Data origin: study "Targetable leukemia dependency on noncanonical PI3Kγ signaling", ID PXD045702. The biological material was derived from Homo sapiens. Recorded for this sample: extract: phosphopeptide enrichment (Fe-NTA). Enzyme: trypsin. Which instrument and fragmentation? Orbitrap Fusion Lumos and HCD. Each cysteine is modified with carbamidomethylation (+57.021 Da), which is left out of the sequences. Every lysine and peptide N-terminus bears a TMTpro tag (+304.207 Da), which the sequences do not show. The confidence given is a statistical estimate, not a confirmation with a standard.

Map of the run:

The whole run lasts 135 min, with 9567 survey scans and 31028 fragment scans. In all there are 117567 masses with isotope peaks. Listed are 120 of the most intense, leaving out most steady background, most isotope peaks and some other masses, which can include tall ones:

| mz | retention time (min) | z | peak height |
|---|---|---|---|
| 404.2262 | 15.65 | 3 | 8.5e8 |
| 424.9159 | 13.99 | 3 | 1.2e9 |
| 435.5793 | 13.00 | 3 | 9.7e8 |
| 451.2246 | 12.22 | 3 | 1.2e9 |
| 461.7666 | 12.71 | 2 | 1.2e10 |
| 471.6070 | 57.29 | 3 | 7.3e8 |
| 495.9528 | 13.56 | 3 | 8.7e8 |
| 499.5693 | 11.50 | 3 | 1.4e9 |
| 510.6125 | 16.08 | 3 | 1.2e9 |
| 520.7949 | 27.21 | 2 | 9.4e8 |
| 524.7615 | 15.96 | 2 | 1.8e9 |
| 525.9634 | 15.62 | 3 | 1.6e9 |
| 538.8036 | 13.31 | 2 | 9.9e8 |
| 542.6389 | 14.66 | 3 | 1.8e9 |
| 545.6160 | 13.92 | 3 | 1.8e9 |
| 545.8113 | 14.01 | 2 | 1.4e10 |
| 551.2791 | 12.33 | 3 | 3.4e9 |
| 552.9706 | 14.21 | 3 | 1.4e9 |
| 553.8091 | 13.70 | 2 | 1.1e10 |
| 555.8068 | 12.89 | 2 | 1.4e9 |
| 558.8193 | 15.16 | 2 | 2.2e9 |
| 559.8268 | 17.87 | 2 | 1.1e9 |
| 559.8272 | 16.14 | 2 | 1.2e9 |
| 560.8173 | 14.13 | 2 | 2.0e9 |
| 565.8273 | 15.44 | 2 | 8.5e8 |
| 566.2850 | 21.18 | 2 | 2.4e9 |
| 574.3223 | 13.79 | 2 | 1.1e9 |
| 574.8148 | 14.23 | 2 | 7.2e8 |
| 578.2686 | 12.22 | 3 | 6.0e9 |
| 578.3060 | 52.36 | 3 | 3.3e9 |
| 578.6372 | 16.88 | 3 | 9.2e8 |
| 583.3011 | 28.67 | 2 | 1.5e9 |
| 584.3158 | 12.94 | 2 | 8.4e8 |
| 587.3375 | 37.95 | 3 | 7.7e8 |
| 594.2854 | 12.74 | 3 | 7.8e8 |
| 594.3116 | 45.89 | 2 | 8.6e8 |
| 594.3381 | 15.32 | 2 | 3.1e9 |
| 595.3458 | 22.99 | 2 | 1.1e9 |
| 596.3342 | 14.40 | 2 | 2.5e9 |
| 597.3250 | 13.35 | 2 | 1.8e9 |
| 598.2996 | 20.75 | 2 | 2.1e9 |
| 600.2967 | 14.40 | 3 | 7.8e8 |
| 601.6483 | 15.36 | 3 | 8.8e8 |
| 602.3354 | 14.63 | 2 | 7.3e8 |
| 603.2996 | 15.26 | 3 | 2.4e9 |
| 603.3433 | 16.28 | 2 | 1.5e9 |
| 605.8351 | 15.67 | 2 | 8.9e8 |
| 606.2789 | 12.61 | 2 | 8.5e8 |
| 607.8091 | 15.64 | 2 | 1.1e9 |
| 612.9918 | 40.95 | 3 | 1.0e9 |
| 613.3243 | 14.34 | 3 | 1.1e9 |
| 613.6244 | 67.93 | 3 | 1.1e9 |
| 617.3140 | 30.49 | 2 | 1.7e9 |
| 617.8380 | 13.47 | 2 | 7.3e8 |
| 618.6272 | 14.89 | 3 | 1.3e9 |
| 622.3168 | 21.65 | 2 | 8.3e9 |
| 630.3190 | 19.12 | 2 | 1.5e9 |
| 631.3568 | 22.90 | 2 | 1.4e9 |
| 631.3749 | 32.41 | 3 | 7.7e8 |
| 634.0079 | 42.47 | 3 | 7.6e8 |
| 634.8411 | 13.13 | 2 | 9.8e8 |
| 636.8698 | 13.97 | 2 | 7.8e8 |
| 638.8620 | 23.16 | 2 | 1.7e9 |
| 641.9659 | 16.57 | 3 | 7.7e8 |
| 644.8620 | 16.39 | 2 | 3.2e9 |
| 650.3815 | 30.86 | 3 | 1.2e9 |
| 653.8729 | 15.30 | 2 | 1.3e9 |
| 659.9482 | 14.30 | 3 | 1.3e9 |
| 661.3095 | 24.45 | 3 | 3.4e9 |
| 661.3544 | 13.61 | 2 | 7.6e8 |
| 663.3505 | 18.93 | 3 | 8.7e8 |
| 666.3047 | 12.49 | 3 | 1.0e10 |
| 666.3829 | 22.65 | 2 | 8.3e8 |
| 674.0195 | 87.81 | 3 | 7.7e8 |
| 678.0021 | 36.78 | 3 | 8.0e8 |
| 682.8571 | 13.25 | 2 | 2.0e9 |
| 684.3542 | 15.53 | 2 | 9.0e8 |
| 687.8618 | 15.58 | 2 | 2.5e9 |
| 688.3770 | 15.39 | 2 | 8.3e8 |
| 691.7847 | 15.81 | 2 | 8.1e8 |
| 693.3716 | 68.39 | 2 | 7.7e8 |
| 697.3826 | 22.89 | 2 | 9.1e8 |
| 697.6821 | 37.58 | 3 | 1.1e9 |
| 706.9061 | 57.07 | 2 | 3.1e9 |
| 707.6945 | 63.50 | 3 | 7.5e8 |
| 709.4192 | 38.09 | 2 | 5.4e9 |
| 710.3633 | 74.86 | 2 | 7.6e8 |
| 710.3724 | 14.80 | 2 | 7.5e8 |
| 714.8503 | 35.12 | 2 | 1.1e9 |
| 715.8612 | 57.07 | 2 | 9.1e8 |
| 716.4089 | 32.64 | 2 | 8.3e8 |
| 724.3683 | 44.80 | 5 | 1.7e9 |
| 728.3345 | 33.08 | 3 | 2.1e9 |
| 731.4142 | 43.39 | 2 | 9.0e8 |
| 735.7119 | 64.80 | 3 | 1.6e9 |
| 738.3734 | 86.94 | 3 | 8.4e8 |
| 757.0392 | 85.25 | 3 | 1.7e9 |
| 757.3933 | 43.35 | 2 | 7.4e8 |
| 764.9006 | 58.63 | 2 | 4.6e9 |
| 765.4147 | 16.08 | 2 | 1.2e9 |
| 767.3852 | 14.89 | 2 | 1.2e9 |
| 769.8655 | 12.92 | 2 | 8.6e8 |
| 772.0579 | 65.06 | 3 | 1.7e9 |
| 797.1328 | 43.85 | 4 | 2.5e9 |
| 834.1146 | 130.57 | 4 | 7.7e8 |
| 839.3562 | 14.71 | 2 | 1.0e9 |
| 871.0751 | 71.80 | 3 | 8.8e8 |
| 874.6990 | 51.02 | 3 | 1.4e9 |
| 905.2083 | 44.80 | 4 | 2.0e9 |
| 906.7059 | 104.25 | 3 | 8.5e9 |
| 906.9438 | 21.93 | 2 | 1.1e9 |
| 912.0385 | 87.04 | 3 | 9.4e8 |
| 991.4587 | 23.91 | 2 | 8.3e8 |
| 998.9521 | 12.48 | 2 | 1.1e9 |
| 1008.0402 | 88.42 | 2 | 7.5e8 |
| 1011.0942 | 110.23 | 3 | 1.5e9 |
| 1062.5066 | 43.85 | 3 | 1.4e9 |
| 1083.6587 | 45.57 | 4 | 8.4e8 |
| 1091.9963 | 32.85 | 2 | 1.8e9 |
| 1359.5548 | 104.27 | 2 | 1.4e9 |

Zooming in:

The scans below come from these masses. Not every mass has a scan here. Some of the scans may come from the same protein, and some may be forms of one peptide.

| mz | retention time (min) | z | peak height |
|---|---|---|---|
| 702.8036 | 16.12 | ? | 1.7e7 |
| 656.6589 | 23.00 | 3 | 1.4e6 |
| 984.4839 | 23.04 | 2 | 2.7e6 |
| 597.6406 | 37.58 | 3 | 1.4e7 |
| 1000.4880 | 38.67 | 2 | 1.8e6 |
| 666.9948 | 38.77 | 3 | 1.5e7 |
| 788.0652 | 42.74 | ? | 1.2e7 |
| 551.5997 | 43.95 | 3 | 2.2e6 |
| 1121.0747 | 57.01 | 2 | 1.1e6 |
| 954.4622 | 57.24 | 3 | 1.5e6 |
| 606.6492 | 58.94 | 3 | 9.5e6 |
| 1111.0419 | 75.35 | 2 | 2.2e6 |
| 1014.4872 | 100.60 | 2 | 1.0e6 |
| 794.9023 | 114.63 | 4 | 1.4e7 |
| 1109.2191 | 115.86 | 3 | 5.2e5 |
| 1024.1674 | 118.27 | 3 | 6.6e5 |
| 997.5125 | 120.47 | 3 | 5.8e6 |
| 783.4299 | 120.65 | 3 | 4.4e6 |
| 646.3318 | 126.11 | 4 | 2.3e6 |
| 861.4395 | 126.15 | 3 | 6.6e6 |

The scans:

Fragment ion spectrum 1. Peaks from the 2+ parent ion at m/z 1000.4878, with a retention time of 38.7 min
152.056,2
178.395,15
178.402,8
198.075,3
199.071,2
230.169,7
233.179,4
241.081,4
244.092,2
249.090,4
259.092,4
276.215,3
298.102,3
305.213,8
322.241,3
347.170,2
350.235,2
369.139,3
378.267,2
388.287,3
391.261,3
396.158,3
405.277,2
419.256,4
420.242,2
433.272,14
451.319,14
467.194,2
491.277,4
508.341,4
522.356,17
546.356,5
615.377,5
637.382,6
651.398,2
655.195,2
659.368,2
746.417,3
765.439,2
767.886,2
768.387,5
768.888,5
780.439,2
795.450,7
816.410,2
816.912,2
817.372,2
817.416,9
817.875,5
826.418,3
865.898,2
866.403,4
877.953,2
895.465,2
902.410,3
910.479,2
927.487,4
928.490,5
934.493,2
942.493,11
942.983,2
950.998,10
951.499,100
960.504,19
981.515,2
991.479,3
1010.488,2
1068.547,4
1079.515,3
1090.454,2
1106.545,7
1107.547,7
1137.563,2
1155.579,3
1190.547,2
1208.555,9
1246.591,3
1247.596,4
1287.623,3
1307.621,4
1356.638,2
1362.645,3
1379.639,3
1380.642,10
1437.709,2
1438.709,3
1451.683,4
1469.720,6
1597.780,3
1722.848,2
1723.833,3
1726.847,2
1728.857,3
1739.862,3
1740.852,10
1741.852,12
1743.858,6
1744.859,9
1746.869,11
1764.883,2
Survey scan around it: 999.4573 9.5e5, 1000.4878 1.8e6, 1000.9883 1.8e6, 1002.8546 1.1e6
Suggested sequence: QLS(ph)MSSADSADAK via the M+1 peak
Assignment confidence: near certain, 98%
Peaks accounted for: 305.213 -> cleaved tag | 405.277 -> a1 | 433.272 -> b1 | 451.319 -> y1 | 522.356 -> y2 | 546.356 -> b2 | 615.377 -> b3-H3PO4 | 637.382 -> y3 | 746.417 -> b4-H3PO4 | 795.450 -> y5 | 910.479 -> y6 | 950.998 -> p-H3PO4^2+ | 951.499 -> p-H3PO4^2+ isotope | 981.515 -> y7 | 991.479 -> p-NH3^2+ | 1068.547 -> y8 | 1106.545 -> b8-H3PO4 | 1107.547 -> b8-H3PO4 isotope | 1137.563 -> y9-H2O | 1155.579 -> y9 | 1379.639 -> b11-H3PO4 | 1380.642 -> b11-H3PO4 isotope

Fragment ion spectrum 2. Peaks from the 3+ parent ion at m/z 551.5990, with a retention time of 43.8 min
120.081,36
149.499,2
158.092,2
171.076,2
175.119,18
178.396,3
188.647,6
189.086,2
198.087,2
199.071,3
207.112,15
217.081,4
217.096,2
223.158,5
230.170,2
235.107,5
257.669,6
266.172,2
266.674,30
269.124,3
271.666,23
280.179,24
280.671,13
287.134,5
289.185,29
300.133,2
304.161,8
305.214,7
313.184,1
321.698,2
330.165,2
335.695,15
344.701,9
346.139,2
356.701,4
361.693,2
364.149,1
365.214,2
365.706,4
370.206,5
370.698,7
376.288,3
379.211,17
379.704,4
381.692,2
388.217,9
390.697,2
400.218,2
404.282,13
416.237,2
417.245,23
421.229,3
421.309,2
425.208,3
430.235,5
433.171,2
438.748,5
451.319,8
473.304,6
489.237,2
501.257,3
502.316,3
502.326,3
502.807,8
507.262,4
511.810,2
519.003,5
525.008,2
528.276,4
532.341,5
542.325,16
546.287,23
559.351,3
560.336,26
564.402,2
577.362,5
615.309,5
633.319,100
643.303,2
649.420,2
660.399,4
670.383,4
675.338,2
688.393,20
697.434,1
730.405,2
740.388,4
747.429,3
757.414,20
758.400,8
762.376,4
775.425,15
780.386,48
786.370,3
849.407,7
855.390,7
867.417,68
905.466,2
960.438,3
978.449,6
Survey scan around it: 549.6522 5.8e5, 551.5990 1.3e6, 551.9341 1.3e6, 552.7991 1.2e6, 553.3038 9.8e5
Suggested sequence: VS(ph)SQSFSEIER
Assignment confidence: likely, 80%
Lower-ranked matches: VSS(ph)QSFSEIER - long shot, 20%
Peaks accounted for, assuming the first: 120.081 -> Imm-F | 158.092 -> y1-NH3 | 175.119 -> y1 | 189.086 -> int(SE-CO) | 199.071 -> int(SE-H2O) | 207.112 -> int(SF-CO) | 217.081 -> int(SE) | 217.096 -> int(SF-H2O) | 235.107 -> int(SF) | 287.134 -> y2-NH3 | 304.161 -> y2 | 305.214 -> cleaved tag | 330.165 -> int(SEI) | 346.139 -> int(FSE-H2O) | 364.149 -> int(FSE) | 376.288 -> a1 | 381.692 -> y6-H2O^2+ | 390.697 -> y6^2+ | 400.218 -> y3-NH3 | 404.282 -> b1 | 417.245 -> y3 | 425.208 -> y7-H2O^2+ | 473.304 -> b2-H3PO4 | 489.237 -> y8-H2O^2+ | 528.276 -> y4-H2O | 546.287 -> y4 | 560.336 -> b3-H3PO4 | 615.309 -> y5-H2O | 633.319 -> y5 | 688.393 -> b4-H3PO4 | 762.376 -> y6-H2O | 775.425 -> b5-H3PO4 | 780.386 -> y6 | 786.370 -> b4 | 849.407 -> y7-H2O | 855.390 -> b5-H2O | 867.417 -> y7 | 978.449 -> y8-NH3

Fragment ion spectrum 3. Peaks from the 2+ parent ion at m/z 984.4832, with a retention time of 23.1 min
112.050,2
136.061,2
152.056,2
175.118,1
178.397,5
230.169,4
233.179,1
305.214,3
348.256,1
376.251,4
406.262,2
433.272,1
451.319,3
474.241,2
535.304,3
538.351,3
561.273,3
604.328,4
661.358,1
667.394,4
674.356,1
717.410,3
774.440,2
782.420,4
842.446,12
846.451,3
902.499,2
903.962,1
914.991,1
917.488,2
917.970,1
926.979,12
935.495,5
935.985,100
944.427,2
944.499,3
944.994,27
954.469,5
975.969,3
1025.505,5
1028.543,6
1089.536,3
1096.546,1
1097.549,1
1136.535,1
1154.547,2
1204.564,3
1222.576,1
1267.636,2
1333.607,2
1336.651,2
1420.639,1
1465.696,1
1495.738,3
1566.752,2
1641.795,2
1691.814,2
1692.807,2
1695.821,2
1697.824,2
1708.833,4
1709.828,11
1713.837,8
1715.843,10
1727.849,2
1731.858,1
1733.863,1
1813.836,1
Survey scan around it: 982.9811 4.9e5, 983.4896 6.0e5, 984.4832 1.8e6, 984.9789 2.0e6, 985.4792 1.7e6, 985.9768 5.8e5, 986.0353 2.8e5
Suggested sequence: AGGGGGLGAGS(ph)PALSGGQGR
Assignment confidence: very likely, 90%
Peaks accounted for: 175.118 -> y1 | 305.214 -> cleaved tag | 348.256 -> a1 | 376.251 -> b1 | 433.272 -> b2 | 474.241 -> y5 | 561.273 -> y6 | 661.358 -> b6 | 674.356 -> y7 | 774.440 -> b7 | 842.446 -> y9 | 902.499 -> b9 | 935.495 -> p-H3PO4^2+ | 975.969 -> p-NH3^2+ | 1028.543 -> b11-H3PO4 | 1096.546 -> y13-H3PO4 | 1097.549 -> y13-H3PO4 isotope

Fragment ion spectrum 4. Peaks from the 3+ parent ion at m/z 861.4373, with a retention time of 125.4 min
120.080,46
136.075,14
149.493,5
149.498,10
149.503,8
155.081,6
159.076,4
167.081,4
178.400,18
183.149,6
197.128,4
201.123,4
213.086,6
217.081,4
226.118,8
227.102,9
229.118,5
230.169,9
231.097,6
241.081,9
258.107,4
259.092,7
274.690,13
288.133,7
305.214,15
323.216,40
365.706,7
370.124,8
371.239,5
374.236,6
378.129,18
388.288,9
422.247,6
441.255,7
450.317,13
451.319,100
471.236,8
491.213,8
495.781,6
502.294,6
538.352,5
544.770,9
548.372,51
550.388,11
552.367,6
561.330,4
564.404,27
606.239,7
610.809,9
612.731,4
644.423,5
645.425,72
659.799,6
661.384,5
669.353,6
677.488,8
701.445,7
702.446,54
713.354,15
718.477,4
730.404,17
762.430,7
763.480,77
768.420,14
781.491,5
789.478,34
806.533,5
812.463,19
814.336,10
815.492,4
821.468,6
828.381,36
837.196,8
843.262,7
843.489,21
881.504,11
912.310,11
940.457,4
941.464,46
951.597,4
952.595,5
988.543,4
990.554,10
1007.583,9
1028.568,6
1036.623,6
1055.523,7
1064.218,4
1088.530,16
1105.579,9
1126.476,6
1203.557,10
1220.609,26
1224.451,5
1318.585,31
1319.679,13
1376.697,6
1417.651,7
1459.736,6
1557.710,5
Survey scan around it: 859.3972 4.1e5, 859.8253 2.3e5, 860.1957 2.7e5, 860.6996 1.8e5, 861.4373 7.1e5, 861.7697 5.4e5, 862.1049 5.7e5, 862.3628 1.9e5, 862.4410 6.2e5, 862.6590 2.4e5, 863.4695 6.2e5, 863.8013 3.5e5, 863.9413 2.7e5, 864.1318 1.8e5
Suggested sequence: S(ph)QLDLFDDVGTFASGPPK
Assignment confidence: near certain, 99%
Peaks accounted for: 120.080 -> Imm-F | 155.081 -> int(GP) | 159.076 -> int(GT) | 201.123 -> int(LD-CO) | 229.118 -> int(LD) | 274.690 -> y2^2+ | 305.214 -> cleaved tag | 323.216 -> y3^2+ | 378.129 -> int(FDD) | 422.247 -> y6-NH3^2+ | 451.319 -> y1 | 491.213 -> int(DLFD) | 495.781 -> y7-NH3^2+ | 502.294 -> b2-H3PO4 | 548.372 -> y2 | 645.425 -> y3 | 702.446 -> y4 | 713.354 -> b3 | 730.404 -> b4-H3PO4 | 789.478 -> y5 | 828.381 -> b4 | 843.489 -> b5-H3PO4 | 941.464 -> b5 | 990.554 -> b6-H3PO4 | 1007.583 -> y7 | 1088.530 -> b6 | 1105.579 -> b7-H3PO4 | 1203.557 -> b7 | 1220.609 -> b8-H3PO4 | 1318.585 -> b8 | 1319.679 -> b9-H3PO4 | 1376.697 -> b10-H3PO4 | 1417.651 -> b9 | 1557.710 -> b11-H2O

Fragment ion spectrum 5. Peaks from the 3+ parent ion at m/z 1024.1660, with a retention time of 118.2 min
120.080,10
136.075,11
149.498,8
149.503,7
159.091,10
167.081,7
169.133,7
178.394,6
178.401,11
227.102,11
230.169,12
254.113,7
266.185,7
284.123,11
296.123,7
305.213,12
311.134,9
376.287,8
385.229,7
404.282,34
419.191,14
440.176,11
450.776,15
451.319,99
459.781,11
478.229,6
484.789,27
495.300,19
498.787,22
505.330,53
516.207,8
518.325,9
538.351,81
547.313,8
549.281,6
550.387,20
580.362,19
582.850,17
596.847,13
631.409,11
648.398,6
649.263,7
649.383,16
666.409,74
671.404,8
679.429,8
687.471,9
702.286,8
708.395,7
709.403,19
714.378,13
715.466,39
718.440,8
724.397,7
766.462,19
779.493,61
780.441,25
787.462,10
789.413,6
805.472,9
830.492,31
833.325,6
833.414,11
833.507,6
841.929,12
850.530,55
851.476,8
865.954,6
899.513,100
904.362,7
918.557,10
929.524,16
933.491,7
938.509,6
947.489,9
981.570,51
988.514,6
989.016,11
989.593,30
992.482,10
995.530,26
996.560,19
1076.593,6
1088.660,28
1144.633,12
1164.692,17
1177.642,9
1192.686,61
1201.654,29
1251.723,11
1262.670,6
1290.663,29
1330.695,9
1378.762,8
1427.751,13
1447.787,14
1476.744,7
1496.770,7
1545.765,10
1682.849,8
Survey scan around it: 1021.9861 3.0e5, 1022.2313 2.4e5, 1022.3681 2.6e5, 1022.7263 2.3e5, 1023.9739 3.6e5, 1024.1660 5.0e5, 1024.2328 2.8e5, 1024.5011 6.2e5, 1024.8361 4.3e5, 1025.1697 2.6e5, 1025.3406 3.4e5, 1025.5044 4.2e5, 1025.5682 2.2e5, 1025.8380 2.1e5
Suggested sequence: VTPIDS(ph)PPVWS(ph)PEGYMALQSK
Assignment confidence: near certain, 99%
Peaks accounted for: 136.075 -> Imm-Y | 159.091 -> Imm-W | 227.102 -> int(PE) | 284.123 -> int(PEG) | 305.213 -> cleaved tag | 376.287 -> a1 | 404.282 -> b1 | 451.319 -> y1 | 505.330 -> b2 | 538.351 -> y2 | 648.398 -> y3-H2O | 649.263 -> int(PEGYMA) | 649.383 -> y3-NH3 | 666.409 -> y3 | 687.471 -> a4 | 714.378 -> y10^2+ | 715.466 -> b4 | 779.493 -> y4 | 830.492 -> b5 | 833.507 -> y5-NH3 | 841.929 -> y12-H3PO4^2+ | 850.530 -> y5 | 899.513 -> b6-H3PO4 | 981.570 -> y6 | 988.514 -> y15-H3PO4^2+ | 989.016 -> y15-H3PO4^2+ isotope | 996.560 -> b7-H3PO4 | 1144.633 -> y7 | 1192.686 -> b9-H3PO4 | 1201.654 -> y8 | 1262.670 -> a9 | 1290.663 -> b9 | 1330.695 -> y9 | 1378.762 -> b10-H3PO4 | 1427.751 -> y10 | 1476.744 -> b10 | 1496.770 -> y11-H3PO4 | 1545.765 -> b11-H3PO4 | 1682.849 -> y12-H3PO4

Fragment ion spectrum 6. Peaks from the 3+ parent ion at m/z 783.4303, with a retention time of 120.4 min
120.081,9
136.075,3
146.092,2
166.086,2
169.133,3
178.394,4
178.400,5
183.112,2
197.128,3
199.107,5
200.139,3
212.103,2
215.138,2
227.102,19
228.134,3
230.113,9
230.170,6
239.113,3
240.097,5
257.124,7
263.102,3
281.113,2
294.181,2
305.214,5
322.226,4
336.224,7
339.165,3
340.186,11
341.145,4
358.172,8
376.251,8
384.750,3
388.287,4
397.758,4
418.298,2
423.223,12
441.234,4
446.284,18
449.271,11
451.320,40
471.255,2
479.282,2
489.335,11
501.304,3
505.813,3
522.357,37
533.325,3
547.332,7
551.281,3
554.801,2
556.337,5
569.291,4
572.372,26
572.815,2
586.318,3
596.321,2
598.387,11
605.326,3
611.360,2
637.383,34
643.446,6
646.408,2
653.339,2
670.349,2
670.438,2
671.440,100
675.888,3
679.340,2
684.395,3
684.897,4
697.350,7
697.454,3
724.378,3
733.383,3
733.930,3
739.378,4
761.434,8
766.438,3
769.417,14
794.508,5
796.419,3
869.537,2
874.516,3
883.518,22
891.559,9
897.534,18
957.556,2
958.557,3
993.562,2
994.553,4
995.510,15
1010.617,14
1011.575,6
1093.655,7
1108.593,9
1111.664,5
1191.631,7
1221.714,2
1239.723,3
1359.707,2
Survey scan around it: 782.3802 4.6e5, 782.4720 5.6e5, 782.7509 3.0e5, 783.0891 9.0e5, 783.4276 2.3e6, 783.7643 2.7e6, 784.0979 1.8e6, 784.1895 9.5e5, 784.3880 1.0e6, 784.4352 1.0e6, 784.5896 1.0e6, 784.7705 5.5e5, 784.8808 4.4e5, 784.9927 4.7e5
Suggested sequence: ALT(ph)VPELTQQVFDAK
Assignment confidence: near certain, 99%
Peaks accounted for: 120.081 -> Imm-F | 169.133 -> int(VP-CO) | 197.128 -> int(VP) | 199.107 -> int(PE-CO) | 200.139 -> int(QV-CO) | 212.103 -> int(TQ-H2O) | 215.138 -> int(LT) | 227.102 -> int(PE) | 228.134 -> int(QV) | 230.113 -> int(TQ) | 257.124 -> int(QQ) | 263.102 -> int(FD) | 305.214 -> cleaved tag | 340.186 -> int(PEL) | 358.172 -> int(TQQ) | 376.251 -> b1 | 441.234 -> int(PELT) | 451.320 -> y1 | 471.255 -> int(LTQQ) | 489.335 -> b2 | 522.357 -> y2 | 569.291 -> int(PELTQ) | 572.372 -> b3-H3PO4 | 637.383 -> y3 | 670.349 -> b3 | 671.440 -> b4-H3PO4 | 697.350 -> int(PELTQQ) | 766.438 -> y4-H2O | 769.417 -> b4 | 883.518 -> y5 | 897.534 -> b6-H3PO4 | 993.562 -> y6-H2O | 994.553 -> y6-NH3 | 995.510 -> b6 | 1010.617 -> b7-H3PO4 | 1011.575 -> y6 | 1108.593 -> b7 | 1111.664 -> b8-H3PO4 | 1191.631 -> b8-H2O | 1239.723 -> b9-H3PO4

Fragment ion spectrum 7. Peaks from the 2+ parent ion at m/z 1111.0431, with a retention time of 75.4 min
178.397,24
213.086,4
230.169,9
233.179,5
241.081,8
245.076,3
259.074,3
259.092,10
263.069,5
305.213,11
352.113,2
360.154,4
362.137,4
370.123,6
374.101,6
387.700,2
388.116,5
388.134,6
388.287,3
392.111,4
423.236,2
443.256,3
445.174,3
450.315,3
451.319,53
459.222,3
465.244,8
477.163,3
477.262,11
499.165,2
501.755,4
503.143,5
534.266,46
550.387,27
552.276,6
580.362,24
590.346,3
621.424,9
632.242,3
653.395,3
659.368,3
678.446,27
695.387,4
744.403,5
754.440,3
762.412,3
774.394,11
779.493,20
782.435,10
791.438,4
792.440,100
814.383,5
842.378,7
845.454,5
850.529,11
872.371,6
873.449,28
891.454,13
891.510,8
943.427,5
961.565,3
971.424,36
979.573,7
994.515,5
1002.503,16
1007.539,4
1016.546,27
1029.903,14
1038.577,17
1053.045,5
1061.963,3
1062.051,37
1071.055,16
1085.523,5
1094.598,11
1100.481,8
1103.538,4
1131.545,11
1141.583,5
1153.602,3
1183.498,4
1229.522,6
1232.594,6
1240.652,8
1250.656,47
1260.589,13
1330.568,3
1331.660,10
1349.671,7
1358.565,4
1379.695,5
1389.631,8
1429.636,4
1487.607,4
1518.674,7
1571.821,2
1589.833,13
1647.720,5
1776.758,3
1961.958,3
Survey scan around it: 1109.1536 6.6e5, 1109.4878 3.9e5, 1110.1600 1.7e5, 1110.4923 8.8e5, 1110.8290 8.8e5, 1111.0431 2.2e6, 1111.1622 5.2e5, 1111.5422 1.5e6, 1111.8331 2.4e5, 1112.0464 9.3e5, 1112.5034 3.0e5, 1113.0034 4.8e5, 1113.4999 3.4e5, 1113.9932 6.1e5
Suggested sequence: CS(ph)PLEPDFVPDEK
Assignment confidence: near certain, 99%
Peaks accounted for: 213.086 -> int(PD) | 245.076 -> int(DE) | 305.213 -> cleaved tag | 360.154 -> int(PDF) | 451.319 -> y1 | 459.222 -> int(PDFV) | 465.244 -> b1 | 534.266 -> b2-H3PO4 | 580.362 -> y2 | 632.242 -> b2 | 695.387 -> y3 | 744.403 -> b4-H3PO4 | 792.440 -> y4 | 814.383 -> a4 | 842.378 -> b4 | 873.449 -> b5-H3PO4 | 891.510 -> y5 | 943.427 -> a5 | 971.424 -> b5 | 1038.577 -> y6 | 1062.051 -> p-H3PO4^2+ | 1085.523 -> b7-H3PO4 | 1153.602 -> y7 | 1183.498 -> b7 | 1232.594 -> b8-H3PO4 | 1250.656 -> y8 | 1330.568 -> b8 | 1331.660 -> b9-H3PO4 | 1379.695 -> y9 | 1429.636 -> b9 | 1571.821 -> y11-H2O | 1589.833 -> y11

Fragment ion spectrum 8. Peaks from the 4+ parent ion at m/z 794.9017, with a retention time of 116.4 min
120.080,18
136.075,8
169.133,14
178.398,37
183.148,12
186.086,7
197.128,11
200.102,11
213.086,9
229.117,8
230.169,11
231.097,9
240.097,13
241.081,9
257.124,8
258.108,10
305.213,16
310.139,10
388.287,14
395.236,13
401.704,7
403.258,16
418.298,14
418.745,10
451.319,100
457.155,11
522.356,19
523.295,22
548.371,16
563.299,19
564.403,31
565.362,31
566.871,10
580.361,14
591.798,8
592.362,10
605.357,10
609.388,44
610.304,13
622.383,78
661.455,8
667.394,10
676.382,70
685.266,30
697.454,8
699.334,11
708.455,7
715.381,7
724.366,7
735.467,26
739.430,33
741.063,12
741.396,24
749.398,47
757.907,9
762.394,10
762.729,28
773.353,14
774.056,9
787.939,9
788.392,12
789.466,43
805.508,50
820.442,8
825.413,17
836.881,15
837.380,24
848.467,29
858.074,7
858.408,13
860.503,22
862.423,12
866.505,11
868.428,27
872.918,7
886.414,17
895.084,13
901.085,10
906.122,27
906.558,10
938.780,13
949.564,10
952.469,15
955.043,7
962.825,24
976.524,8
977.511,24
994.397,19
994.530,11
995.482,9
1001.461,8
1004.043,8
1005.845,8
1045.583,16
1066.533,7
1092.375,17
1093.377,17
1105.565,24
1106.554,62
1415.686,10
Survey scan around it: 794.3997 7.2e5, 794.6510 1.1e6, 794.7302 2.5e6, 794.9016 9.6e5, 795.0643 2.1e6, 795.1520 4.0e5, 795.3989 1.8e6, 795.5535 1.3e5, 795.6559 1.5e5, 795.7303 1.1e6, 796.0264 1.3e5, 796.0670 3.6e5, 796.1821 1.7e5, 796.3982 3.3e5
Suggested sequence: SSVS(ph)HSVLSEM(ox)QVIEQETPVSAK
Assignment confidence: long shot, 35%
Lower-ranked matches: SS(ph)VSHSVLSEM(ox)QVIEQETPVSAK - long shot, 20%; SSVSHS(ph)VLSEM(ox)QVIEQETPVSAK - long shot, 20%; S(ph)SVSHSVLSEM(ox)QVIEQETPVSAK - long shot, 10%; other - long shot, 15%
Peaks accounted for, assuming the first: 305.213 -> cleaved tag | 403.258 -> y5^2+ | 451.319 -> y1 | 522.356 -> y2 | 592.362 -> y3-NH3 | 609.388 -> y3 | 699.334 -> b10^2+ | 708.455 -> y4 | 805.508 -> y5 | 836.881 -> b12^2+ | 837.380 -> b12^2+ isotope | 886.414 -> b13^2+ | 906.558 -> y6

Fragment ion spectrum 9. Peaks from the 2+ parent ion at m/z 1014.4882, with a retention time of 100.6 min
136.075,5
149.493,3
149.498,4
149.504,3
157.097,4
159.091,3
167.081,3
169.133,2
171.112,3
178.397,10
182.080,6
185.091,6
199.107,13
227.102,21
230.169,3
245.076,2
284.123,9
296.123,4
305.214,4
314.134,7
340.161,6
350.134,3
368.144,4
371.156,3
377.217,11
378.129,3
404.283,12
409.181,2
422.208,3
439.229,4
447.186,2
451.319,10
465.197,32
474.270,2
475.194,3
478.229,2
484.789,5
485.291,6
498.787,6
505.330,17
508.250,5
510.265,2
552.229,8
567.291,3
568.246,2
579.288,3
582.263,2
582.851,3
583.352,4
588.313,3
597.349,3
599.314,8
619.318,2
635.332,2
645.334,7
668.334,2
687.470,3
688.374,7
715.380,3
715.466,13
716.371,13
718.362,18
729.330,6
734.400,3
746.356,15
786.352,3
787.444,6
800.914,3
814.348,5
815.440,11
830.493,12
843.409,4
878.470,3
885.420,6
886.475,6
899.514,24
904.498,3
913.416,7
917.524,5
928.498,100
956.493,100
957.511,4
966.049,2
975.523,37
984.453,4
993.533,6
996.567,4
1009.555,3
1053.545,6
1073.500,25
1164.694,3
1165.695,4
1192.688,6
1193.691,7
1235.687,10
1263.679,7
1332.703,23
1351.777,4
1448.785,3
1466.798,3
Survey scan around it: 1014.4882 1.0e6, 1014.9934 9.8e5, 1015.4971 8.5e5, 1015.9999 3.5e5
Against scan 5, this peptide measures about 1042.51 Da lighter. Shared peaks include that scan's b1, b2, b4 and b5.
Suggested sequence: VTPIDS(ph)PPVWSPEGY
Assignment confidence: very likely, 90%
Lower-ranked matches: VTPIDSPPVWS(ph)PEGY - long shot, 10%
Peaks accounted for, assuming the first: 136.075 -> Imm-Y | 159.091 -> Imm-W | 182.080 -> y1 | 305.214 -> cleaved tag | 350.134 -> y3-H2O | 368.144 -> y3 | 404.283 -> b1 | 447.186 -> y4-H2O | 465.197 -> y4 | 505.330 -> b2 | 552.229 -> y5 | 687.470 -> a4 | 715.466 -> b4 | 830.493 -> b5 | 899.514 -> b6-H3PO4 | 996.567 -> b7-H3PO4 | 1192.688 -> b9-H3PO4 | 1193.691 -> b9-H3PO4 isotope

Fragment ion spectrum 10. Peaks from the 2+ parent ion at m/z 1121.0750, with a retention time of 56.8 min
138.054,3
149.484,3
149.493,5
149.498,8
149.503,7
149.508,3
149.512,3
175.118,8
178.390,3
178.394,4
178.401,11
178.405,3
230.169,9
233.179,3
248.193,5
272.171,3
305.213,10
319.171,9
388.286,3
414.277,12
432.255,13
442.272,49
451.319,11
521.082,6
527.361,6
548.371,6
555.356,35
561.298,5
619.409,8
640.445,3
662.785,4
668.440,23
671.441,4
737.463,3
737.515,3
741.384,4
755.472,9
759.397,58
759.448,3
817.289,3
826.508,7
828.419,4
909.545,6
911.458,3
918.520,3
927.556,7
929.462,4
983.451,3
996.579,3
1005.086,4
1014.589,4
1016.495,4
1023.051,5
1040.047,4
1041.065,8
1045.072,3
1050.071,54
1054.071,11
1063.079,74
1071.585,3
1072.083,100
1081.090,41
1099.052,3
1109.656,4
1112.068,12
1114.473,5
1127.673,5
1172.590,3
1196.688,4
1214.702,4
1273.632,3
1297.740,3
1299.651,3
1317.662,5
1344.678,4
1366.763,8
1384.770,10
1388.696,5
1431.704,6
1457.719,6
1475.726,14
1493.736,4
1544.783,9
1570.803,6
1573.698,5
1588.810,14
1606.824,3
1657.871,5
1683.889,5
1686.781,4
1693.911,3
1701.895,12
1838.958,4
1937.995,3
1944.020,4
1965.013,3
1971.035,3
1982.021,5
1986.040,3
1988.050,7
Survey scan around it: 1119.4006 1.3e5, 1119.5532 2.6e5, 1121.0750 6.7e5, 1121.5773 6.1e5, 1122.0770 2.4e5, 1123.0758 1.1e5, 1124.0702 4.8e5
Suggested sequence: HIISATSLSTS(ph)PTELGSR
Assignment confidence: near certain, 99%
Peaks accounted for: 175.118 -> y1 | 305.213 -> cleaved tag | 319.171 -> y3 | 414.277 -> a1 | 432.255 -> y4 | 442.272 -> b1 | 527.361 -> a2 | 555.356 -> b2 | 561.298 -> y5 | 640.445 -> a3 | 668.440 -> b3 | 737.463 -> b4-H2O | 741.384 -> y7-H2O | 755.472 -> b4 | 759.397 -> y7 | 826.508 -> b5 | 828.419 -> y8-H3PO4 | 909.545 -> b6-H2O | 927.556 -> b6 | 929.462 -> y9-H3PO4 | 996.579 -> b7-H2O | 1014.589 -> b7 | 1016.495 -> y10-H3PO4 | 1072.083 -> p-H3PO4^2+ | 1109.656 -> b8-H2O | 1112.068 -> p-H2O^2+ | 1114.473 -> y10 | 1127.673 -> b8 | 1196.688 -> b9-H2O | 1214.702 -> b9 | 1297.740 -> b10-H2O | 1317.662 -> y13-H3PO4 | 1384.770 -> b11-H3PO4 | 1388.696 -> y14-H3PO4 | 1475.726 -> y15-H3PO4 | 1573.698 -> y15 | 1588.810 -> y16-H3PO4 | 1686.781 -> y16 | 1701.895 -> y17-H3PO4

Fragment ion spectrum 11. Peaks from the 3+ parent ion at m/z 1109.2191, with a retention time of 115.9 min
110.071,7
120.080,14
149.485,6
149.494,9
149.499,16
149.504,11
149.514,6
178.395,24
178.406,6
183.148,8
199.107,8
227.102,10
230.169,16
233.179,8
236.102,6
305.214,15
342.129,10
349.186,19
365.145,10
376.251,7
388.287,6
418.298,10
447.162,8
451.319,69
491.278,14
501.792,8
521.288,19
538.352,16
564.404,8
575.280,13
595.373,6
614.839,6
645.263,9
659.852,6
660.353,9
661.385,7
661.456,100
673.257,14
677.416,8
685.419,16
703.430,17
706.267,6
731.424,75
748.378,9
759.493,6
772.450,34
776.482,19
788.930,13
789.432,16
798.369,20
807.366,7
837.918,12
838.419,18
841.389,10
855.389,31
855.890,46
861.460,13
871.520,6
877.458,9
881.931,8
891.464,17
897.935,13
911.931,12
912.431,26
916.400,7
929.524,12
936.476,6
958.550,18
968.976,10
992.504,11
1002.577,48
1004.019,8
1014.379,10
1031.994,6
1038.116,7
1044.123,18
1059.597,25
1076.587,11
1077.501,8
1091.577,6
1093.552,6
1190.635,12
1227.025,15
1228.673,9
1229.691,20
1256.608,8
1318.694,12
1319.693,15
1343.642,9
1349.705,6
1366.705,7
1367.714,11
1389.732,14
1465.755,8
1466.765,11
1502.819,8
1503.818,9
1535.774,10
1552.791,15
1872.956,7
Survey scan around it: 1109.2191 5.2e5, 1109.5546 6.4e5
Suggested sequence: ADQELMTYSHDN(deam)IICGITSVSFSK
Assignment confidence: very likely, 85%
Lower-ranked matches: ADQELMTYSHDNIICGITSVSFSK via the M+1 peak - long shot, 5%
Peaks accounted for, assuming the first: 110.071 -> Imm-H | 120.080 -> Imm-F | 305.214 -> cleaved tag | 376.251 -> b1 | 451.319 -> y1 | 491.278 -> b2 | 538.352 -> y2 | 685.419 -> y3 | 748.378 -> b4 | 772.450 -> y4 | 798.369 -> b11^2+ | 855.890 -> b12^2+ | 861.460 -> b5 | 871.520 -> y5 | 912.431 -> b13^2+ | 958.550 -> y6 | 992.504 -> b6 | 1059.597 -> y7 | 1077.501 -> b16^2+ | 1093.552 -> b7 | 1256.608 -> b8 | 1343.642 -> b9 | 1389.732 -> y10 | 1502.819 -> y11 | 1503.818 -> y11 isotope

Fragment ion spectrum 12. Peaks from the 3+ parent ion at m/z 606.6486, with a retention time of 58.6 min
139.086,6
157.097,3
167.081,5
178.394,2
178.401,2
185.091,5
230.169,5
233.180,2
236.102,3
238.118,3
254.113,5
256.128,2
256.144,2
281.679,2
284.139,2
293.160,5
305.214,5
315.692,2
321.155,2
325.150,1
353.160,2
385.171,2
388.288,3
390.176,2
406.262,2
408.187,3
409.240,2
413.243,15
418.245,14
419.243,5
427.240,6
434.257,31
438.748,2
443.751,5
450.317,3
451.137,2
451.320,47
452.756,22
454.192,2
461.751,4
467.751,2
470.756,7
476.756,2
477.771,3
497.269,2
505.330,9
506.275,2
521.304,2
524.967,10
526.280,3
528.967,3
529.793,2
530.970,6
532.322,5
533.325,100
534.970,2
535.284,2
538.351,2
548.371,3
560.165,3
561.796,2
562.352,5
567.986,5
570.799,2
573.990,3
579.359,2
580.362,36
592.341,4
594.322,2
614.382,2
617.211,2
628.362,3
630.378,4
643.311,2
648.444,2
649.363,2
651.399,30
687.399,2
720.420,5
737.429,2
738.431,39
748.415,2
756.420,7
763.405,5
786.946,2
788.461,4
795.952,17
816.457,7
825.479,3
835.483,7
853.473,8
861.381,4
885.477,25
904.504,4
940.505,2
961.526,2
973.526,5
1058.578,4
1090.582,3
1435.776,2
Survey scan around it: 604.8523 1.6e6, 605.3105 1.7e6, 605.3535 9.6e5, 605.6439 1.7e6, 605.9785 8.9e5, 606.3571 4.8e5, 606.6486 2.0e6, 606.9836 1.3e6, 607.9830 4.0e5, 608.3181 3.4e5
Suggested sequence: EVPWS(ph)PSAEK
Assignment confidence: near certain, 99%
Peaks accounted for: 157.097 -> int(PS-CO) | 167.081 -> int(PS-H2O) | 185.091 -> int(PS) | 238.118 -> int(PSA-H2O) | 256.128 -> int(PSA) | 256.144 -> int(PW-CO) | 281.679 -> y2-H2O^2+ | 284.139 -> int(PW) | 305.214 -> cleaved tag | 385.171 -> int(PSAE) | 406.262 -> a1 | 409.240 -> y5-H2O^2+ | 418.245 -> y5^2+ | 434.257 -> b1 | 451.137 -> int(PWS(ph)) | 451.320 -> y1 | 452.756 -> y6-H3PO4^2+ | 505.330 -> a2 | 533.325 -> b2 | 562.352 -> y2-H2O | 573.990 -> p-H3PO4^3+ | 580.362 -> y2 | 594.322 -> y8-H3PO4^2+ | 630.378 -> b3 | 643.311 -> y8^2+ | 651.399 -> y3 | 720.420 -> y4-H2O | 738.431 -> y4 | 788.461 -> a4 | 816.457 -> b4 | 835.483 -> y5 | 885.477 -> b5-H3PO4 | 904.504 -> y6-H3PO4 | 1090.582 -> y7-H3PO4

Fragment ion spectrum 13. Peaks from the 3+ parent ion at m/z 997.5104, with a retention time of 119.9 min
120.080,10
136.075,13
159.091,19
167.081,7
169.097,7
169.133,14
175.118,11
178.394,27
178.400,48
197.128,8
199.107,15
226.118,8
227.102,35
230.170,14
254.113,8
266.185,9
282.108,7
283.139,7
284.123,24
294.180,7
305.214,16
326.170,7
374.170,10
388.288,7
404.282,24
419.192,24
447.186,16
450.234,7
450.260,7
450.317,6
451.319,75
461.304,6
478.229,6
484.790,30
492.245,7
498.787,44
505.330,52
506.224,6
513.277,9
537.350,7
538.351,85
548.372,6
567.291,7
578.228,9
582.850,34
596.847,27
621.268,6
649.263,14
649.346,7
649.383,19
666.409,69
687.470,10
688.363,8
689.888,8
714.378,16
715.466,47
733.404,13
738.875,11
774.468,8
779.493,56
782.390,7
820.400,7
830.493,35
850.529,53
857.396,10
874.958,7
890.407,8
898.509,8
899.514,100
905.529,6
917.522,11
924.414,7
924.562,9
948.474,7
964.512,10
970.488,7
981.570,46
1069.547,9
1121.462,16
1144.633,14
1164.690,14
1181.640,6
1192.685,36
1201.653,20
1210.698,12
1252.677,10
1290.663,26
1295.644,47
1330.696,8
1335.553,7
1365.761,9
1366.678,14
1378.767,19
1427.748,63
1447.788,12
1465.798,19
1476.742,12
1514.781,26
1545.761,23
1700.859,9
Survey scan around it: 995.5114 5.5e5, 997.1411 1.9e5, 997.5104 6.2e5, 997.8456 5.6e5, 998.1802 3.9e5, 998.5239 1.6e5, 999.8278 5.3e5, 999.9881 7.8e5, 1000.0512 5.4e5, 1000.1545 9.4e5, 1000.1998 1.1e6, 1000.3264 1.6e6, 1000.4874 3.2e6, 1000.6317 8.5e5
Compared with scan 5, this peptide measures about 79.97 Da lighter. Shared peaks include that scan's y4, y5, y6, y7, y8, y9, y10 and y10^2+.
Suggested sequence: VTPIDS(ph)PPVWSPEGYMALQSK
Assignment confidence: near certain, 99%
Peaks accounted for: 136.075 -> Imm-Y | 159.091 -> Imm-W | 169.133 -> int(PV-CO) | 197.128 -> int(PV) | 199.107 -> int(TP) | 227.102 -> int(PE) | 284.123 -> int(PEG) | 294.180 -> int(PPV) | 305.214 -> cleaved tag | 326.170 -> int(PID) | 404.282 -> b1 | 447.186 -> int(PEGY) | 451.319 -> y1 | 505.330 -> b2 | 538.351 -> y2 | 567.291 -> int(PPVWS) | 578.228 -> int(PEGYM) | 649.263 -> int(PEGYMA) | 649.383 -> y3-NH3 | 666.409 -> y3 | 687.470 -> a4 | 714.378 -> y10^2+ | 715.466 -> b4 | 779.493 -> y4 | 830.493 -> b5 | 850.529 -> y5 | 899.514 -> b6-H3PO4 | 981.570 -> y6 | 1144.633 -> y7 | 1192.685 -> b9-H3PO4 | 1201.653 -> y8 | 1290.663 -> b9 | 1330.696 -> y9 | 1378.767 -> b10-H3PO4 | 1427.748 -> y10 | 1465.798 -> b11-H3PO4 | 1476.742 -> b10 | 1514.781 -> y11 | 1545.761 -> b11-H2O | 1700.859 -> y12

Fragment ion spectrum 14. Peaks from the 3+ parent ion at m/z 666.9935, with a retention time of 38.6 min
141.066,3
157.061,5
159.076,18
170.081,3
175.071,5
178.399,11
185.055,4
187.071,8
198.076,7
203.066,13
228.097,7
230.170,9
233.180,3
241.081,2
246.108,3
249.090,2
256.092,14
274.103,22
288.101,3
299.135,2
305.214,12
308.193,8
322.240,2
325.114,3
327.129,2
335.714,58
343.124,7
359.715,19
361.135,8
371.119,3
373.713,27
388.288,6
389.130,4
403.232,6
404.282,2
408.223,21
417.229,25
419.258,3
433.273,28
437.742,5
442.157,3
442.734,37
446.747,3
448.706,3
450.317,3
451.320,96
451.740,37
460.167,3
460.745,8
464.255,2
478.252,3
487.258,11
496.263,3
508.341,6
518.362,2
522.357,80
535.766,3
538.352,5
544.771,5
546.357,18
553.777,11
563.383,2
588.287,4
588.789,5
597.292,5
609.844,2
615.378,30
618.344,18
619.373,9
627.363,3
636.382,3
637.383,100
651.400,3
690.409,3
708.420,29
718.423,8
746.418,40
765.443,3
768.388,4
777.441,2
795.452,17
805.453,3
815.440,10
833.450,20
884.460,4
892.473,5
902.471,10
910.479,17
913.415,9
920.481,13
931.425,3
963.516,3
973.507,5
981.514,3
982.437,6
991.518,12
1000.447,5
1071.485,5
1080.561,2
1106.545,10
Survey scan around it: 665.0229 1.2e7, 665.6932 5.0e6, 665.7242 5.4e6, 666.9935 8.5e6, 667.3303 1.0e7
Suggested sequence: QLS(ph)MSSADSADAK
Assignment confidence: near certain, 99%
Peaks accounted for: 141.066 -> int(SA-H2O) | 157.061 -> int(SS-H2O) | 159.076 -> int(SA) | 175.071 -> int(SS) | 185.055 -> int(DS-H2O) | 187.071 -> int(AD) | 203.066 -> int(DS) | 228.097 -> int(SSA-H2O) | 246.108 -> int(SSA) | 256.092 -> int(SAD-H2O) | 274.103 -> int(SAD) | 305.214 -> cleaved tag | 361.135 -> int(SSAD) | 389.130 -> int(DSAD) | 433.273 -> b1 | 451.320 -> y1 | 518.362 -> a2 | 522.357 -> y2 | 546.357 -> b2 | 615.378 -> b3-H3PO4 | 619.373 -> y3-H2O | 637.383 -> y3 | 690.409 -> y4-H2O | 708.420 -> y4 | 746.418 -> b4-H3PO4 | 777.441 -> y5-H2O | 795.452 -> y5 | 833.450 -> b5-H3PO4 | 892.473 -> y6-H2O | 910.479 -> y6 | 913.415 -> b5-H2O | 920.481 -> b6-H3PO4 | 931.425 -> b5 | 981.514 -> y7 | 991.518 -> b7-H3PO4 | 1000.447 -> b6-H2O | 1071.485 -> b7-H2O | 1106.545 -> b8-H3PO4

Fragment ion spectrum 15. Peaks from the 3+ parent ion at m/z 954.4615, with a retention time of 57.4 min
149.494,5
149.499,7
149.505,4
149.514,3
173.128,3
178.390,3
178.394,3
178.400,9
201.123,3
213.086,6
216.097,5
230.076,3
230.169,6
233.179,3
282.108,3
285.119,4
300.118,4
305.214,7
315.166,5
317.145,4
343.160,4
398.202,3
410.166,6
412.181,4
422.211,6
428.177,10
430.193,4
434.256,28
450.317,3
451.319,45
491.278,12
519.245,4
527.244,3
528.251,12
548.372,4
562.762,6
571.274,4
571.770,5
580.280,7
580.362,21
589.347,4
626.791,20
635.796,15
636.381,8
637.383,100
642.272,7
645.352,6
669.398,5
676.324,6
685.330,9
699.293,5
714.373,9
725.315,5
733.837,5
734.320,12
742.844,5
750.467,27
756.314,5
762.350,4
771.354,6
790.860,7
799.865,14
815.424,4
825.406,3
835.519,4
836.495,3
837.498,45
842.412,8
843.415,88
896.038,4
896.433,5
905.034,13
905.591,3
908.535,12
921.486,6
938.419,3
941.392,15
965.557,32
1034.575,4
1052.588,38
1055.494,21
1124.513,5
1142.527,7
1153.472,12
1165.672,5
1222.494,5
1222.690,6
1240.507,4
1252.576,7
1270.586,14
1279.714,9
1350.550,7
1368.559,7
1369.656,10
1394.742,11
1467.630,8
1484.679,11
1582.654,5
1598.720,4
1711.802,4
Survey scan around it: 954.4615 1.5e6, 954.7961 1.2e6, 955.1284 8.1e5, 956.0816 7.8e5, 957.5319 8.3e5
Suggested sequence: EGPGS(ph)EPDSQVDGGLSGASLGEK
Assignment confidence: near certain, 99%
Peaks accounted for: 173.128 -> int(LS-CO) | 201.123 -> int(LS) | 213.086 -> int(PD) | 216.097 -> int(SQ) | 230.076 -> int(DGG) | 282.108 -> int(PDS-H2O) | 300.118 -> int(PDS) | 305.214 -> cleaved tag | 315.166 -> int(SQV) | 343.160 -> int(QVD) | 428.177 -> int(PDSQ) | 430.193 -> int(DSQV) | 434.256 -> b1 | 451.319 -> y1 | 491.278 -> b2 | 527.244 -> int(PDSQV) | 580.362 -> y2 | 637.383 -> y3 | 642.272 -> int(PDSQVD) | 645.352 -> b4 | 714.373 -> b5-H3PO4 | 750.467 -> y4 | 837.498 -> y5 | 843.415 -> b6-H3PO4 | 908.535 -> y6 | 941.392 -> b6 | 965.557 -> y7 | 1034.575 -> y8-H2O | 1052.588 -> y8 | 1055.494 -> b8-H3PO4 | 1142.527 -> b9-H3PO4 | 1153.472 -> b8 | 1165.672 -> y9 | 1222.494 -> b9-H2O | 1222.690 -> y10 | 1240.507 -> b9 | 1270.586 -> b10-H3PO4 | 1279.714 -> y11 | 1350.550 -> b10-H2O | 1368.559 -> b10 | 1369.656 -> b11-H3PO4 | 1394.742 -> y12 | 1467.630 -> b11 | 1484.679 -> b12-H3PO4 | 1582.654 -> b12 | 1598.720 -> b14-H3PO4 | 1711.802 -> b15-H3PO4

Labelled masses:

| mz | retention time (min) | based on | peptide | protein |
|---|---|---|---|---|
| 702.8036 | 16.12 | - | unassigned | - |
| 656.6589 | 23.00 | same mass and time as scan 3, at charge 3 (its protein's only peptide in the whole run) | AGGGGGLGAGS(ph)PALSGGQGR | RAB12 (rests on one peptide) |
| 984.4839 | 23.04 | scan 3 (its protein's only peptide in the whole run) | AGGGGGLGAGS(ph)PALSGGQGR | RAB12 (rests on one peptide) |
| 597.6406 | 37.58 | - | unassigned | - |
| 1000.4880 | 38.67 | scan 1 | QLS(ph)MSSADSADAK via the M+1 peak | PRRC2B |
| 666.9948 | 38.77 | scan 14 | QLS(ph)MSSADSADAK | PRRC2B |
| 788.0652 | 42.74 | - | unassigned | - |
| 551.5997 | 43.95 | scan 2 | VS(ph)SQSFSEIER (site uncertain) | ARFGAP2 |
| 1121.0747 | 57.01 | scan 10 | HIISATSLSTS(ph)PTELGSR | PRRC2B |
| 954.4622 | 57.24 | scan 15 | EGPGS(ph)EPDSQVDGGLSGASLGEK | PRRC2B |
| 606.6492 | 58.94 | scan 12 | EVPWS(ph)PSAEK | PRRC2B |
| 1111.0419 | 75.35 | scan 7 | CS(ph)PLEPDFVPDEK | PRRC2B |
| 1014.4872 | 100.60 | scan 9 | VTPIDS(ph)PPVWSPEGY (site uncertain) | PRRC2B |
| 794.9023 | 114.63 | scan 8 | SSVS(ph)HSVLSEM(ox)QVIEQETPVSAK (site uncertain) | ARFGAP2 |
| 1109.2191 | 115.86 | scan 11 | ADQELMTYSHDN(deam)IICGITSVSFSK | GNB1 |
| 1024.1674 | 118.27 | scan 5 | VTPIDS(ph)PPVWS(ph)PEGYMALQSK | PRRC2B |
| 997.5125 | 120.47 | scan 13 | VTPIDS(ph)PPVWSPEGYMALQSK | PRRC2B |
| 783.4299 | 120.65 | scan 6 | ALT(ph)VPELTQQVFDAK | TUBB |
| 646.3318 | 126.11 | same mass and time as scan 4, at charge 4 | S(ph)QLDLFDDVGTFASGPPK | ARFGAP2 |
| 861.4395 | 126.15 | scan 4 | S(ph)QLDLFDDVGTFASGPPK | ARFGAP2 |

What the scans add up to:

- Scans 1, 5, 7, 9, 10, 12, 13, 14 and 15: 7 peptides of Protein PRRC2B (PRRC2B, Q5JSZ5). These scans cover residues 216-233, 414-426, 552-561, 735-755, 852-864 and 1391-1413 of its 2229 residues.
- Scans 2, 4 and 8: 3 peptides of ADP-ribosylation factor GTPase-activating protein 2 (ARFGAP2, Q8N6H7). These scans cover residues 236-246, 314-336 and 340-357 of its 521 residues.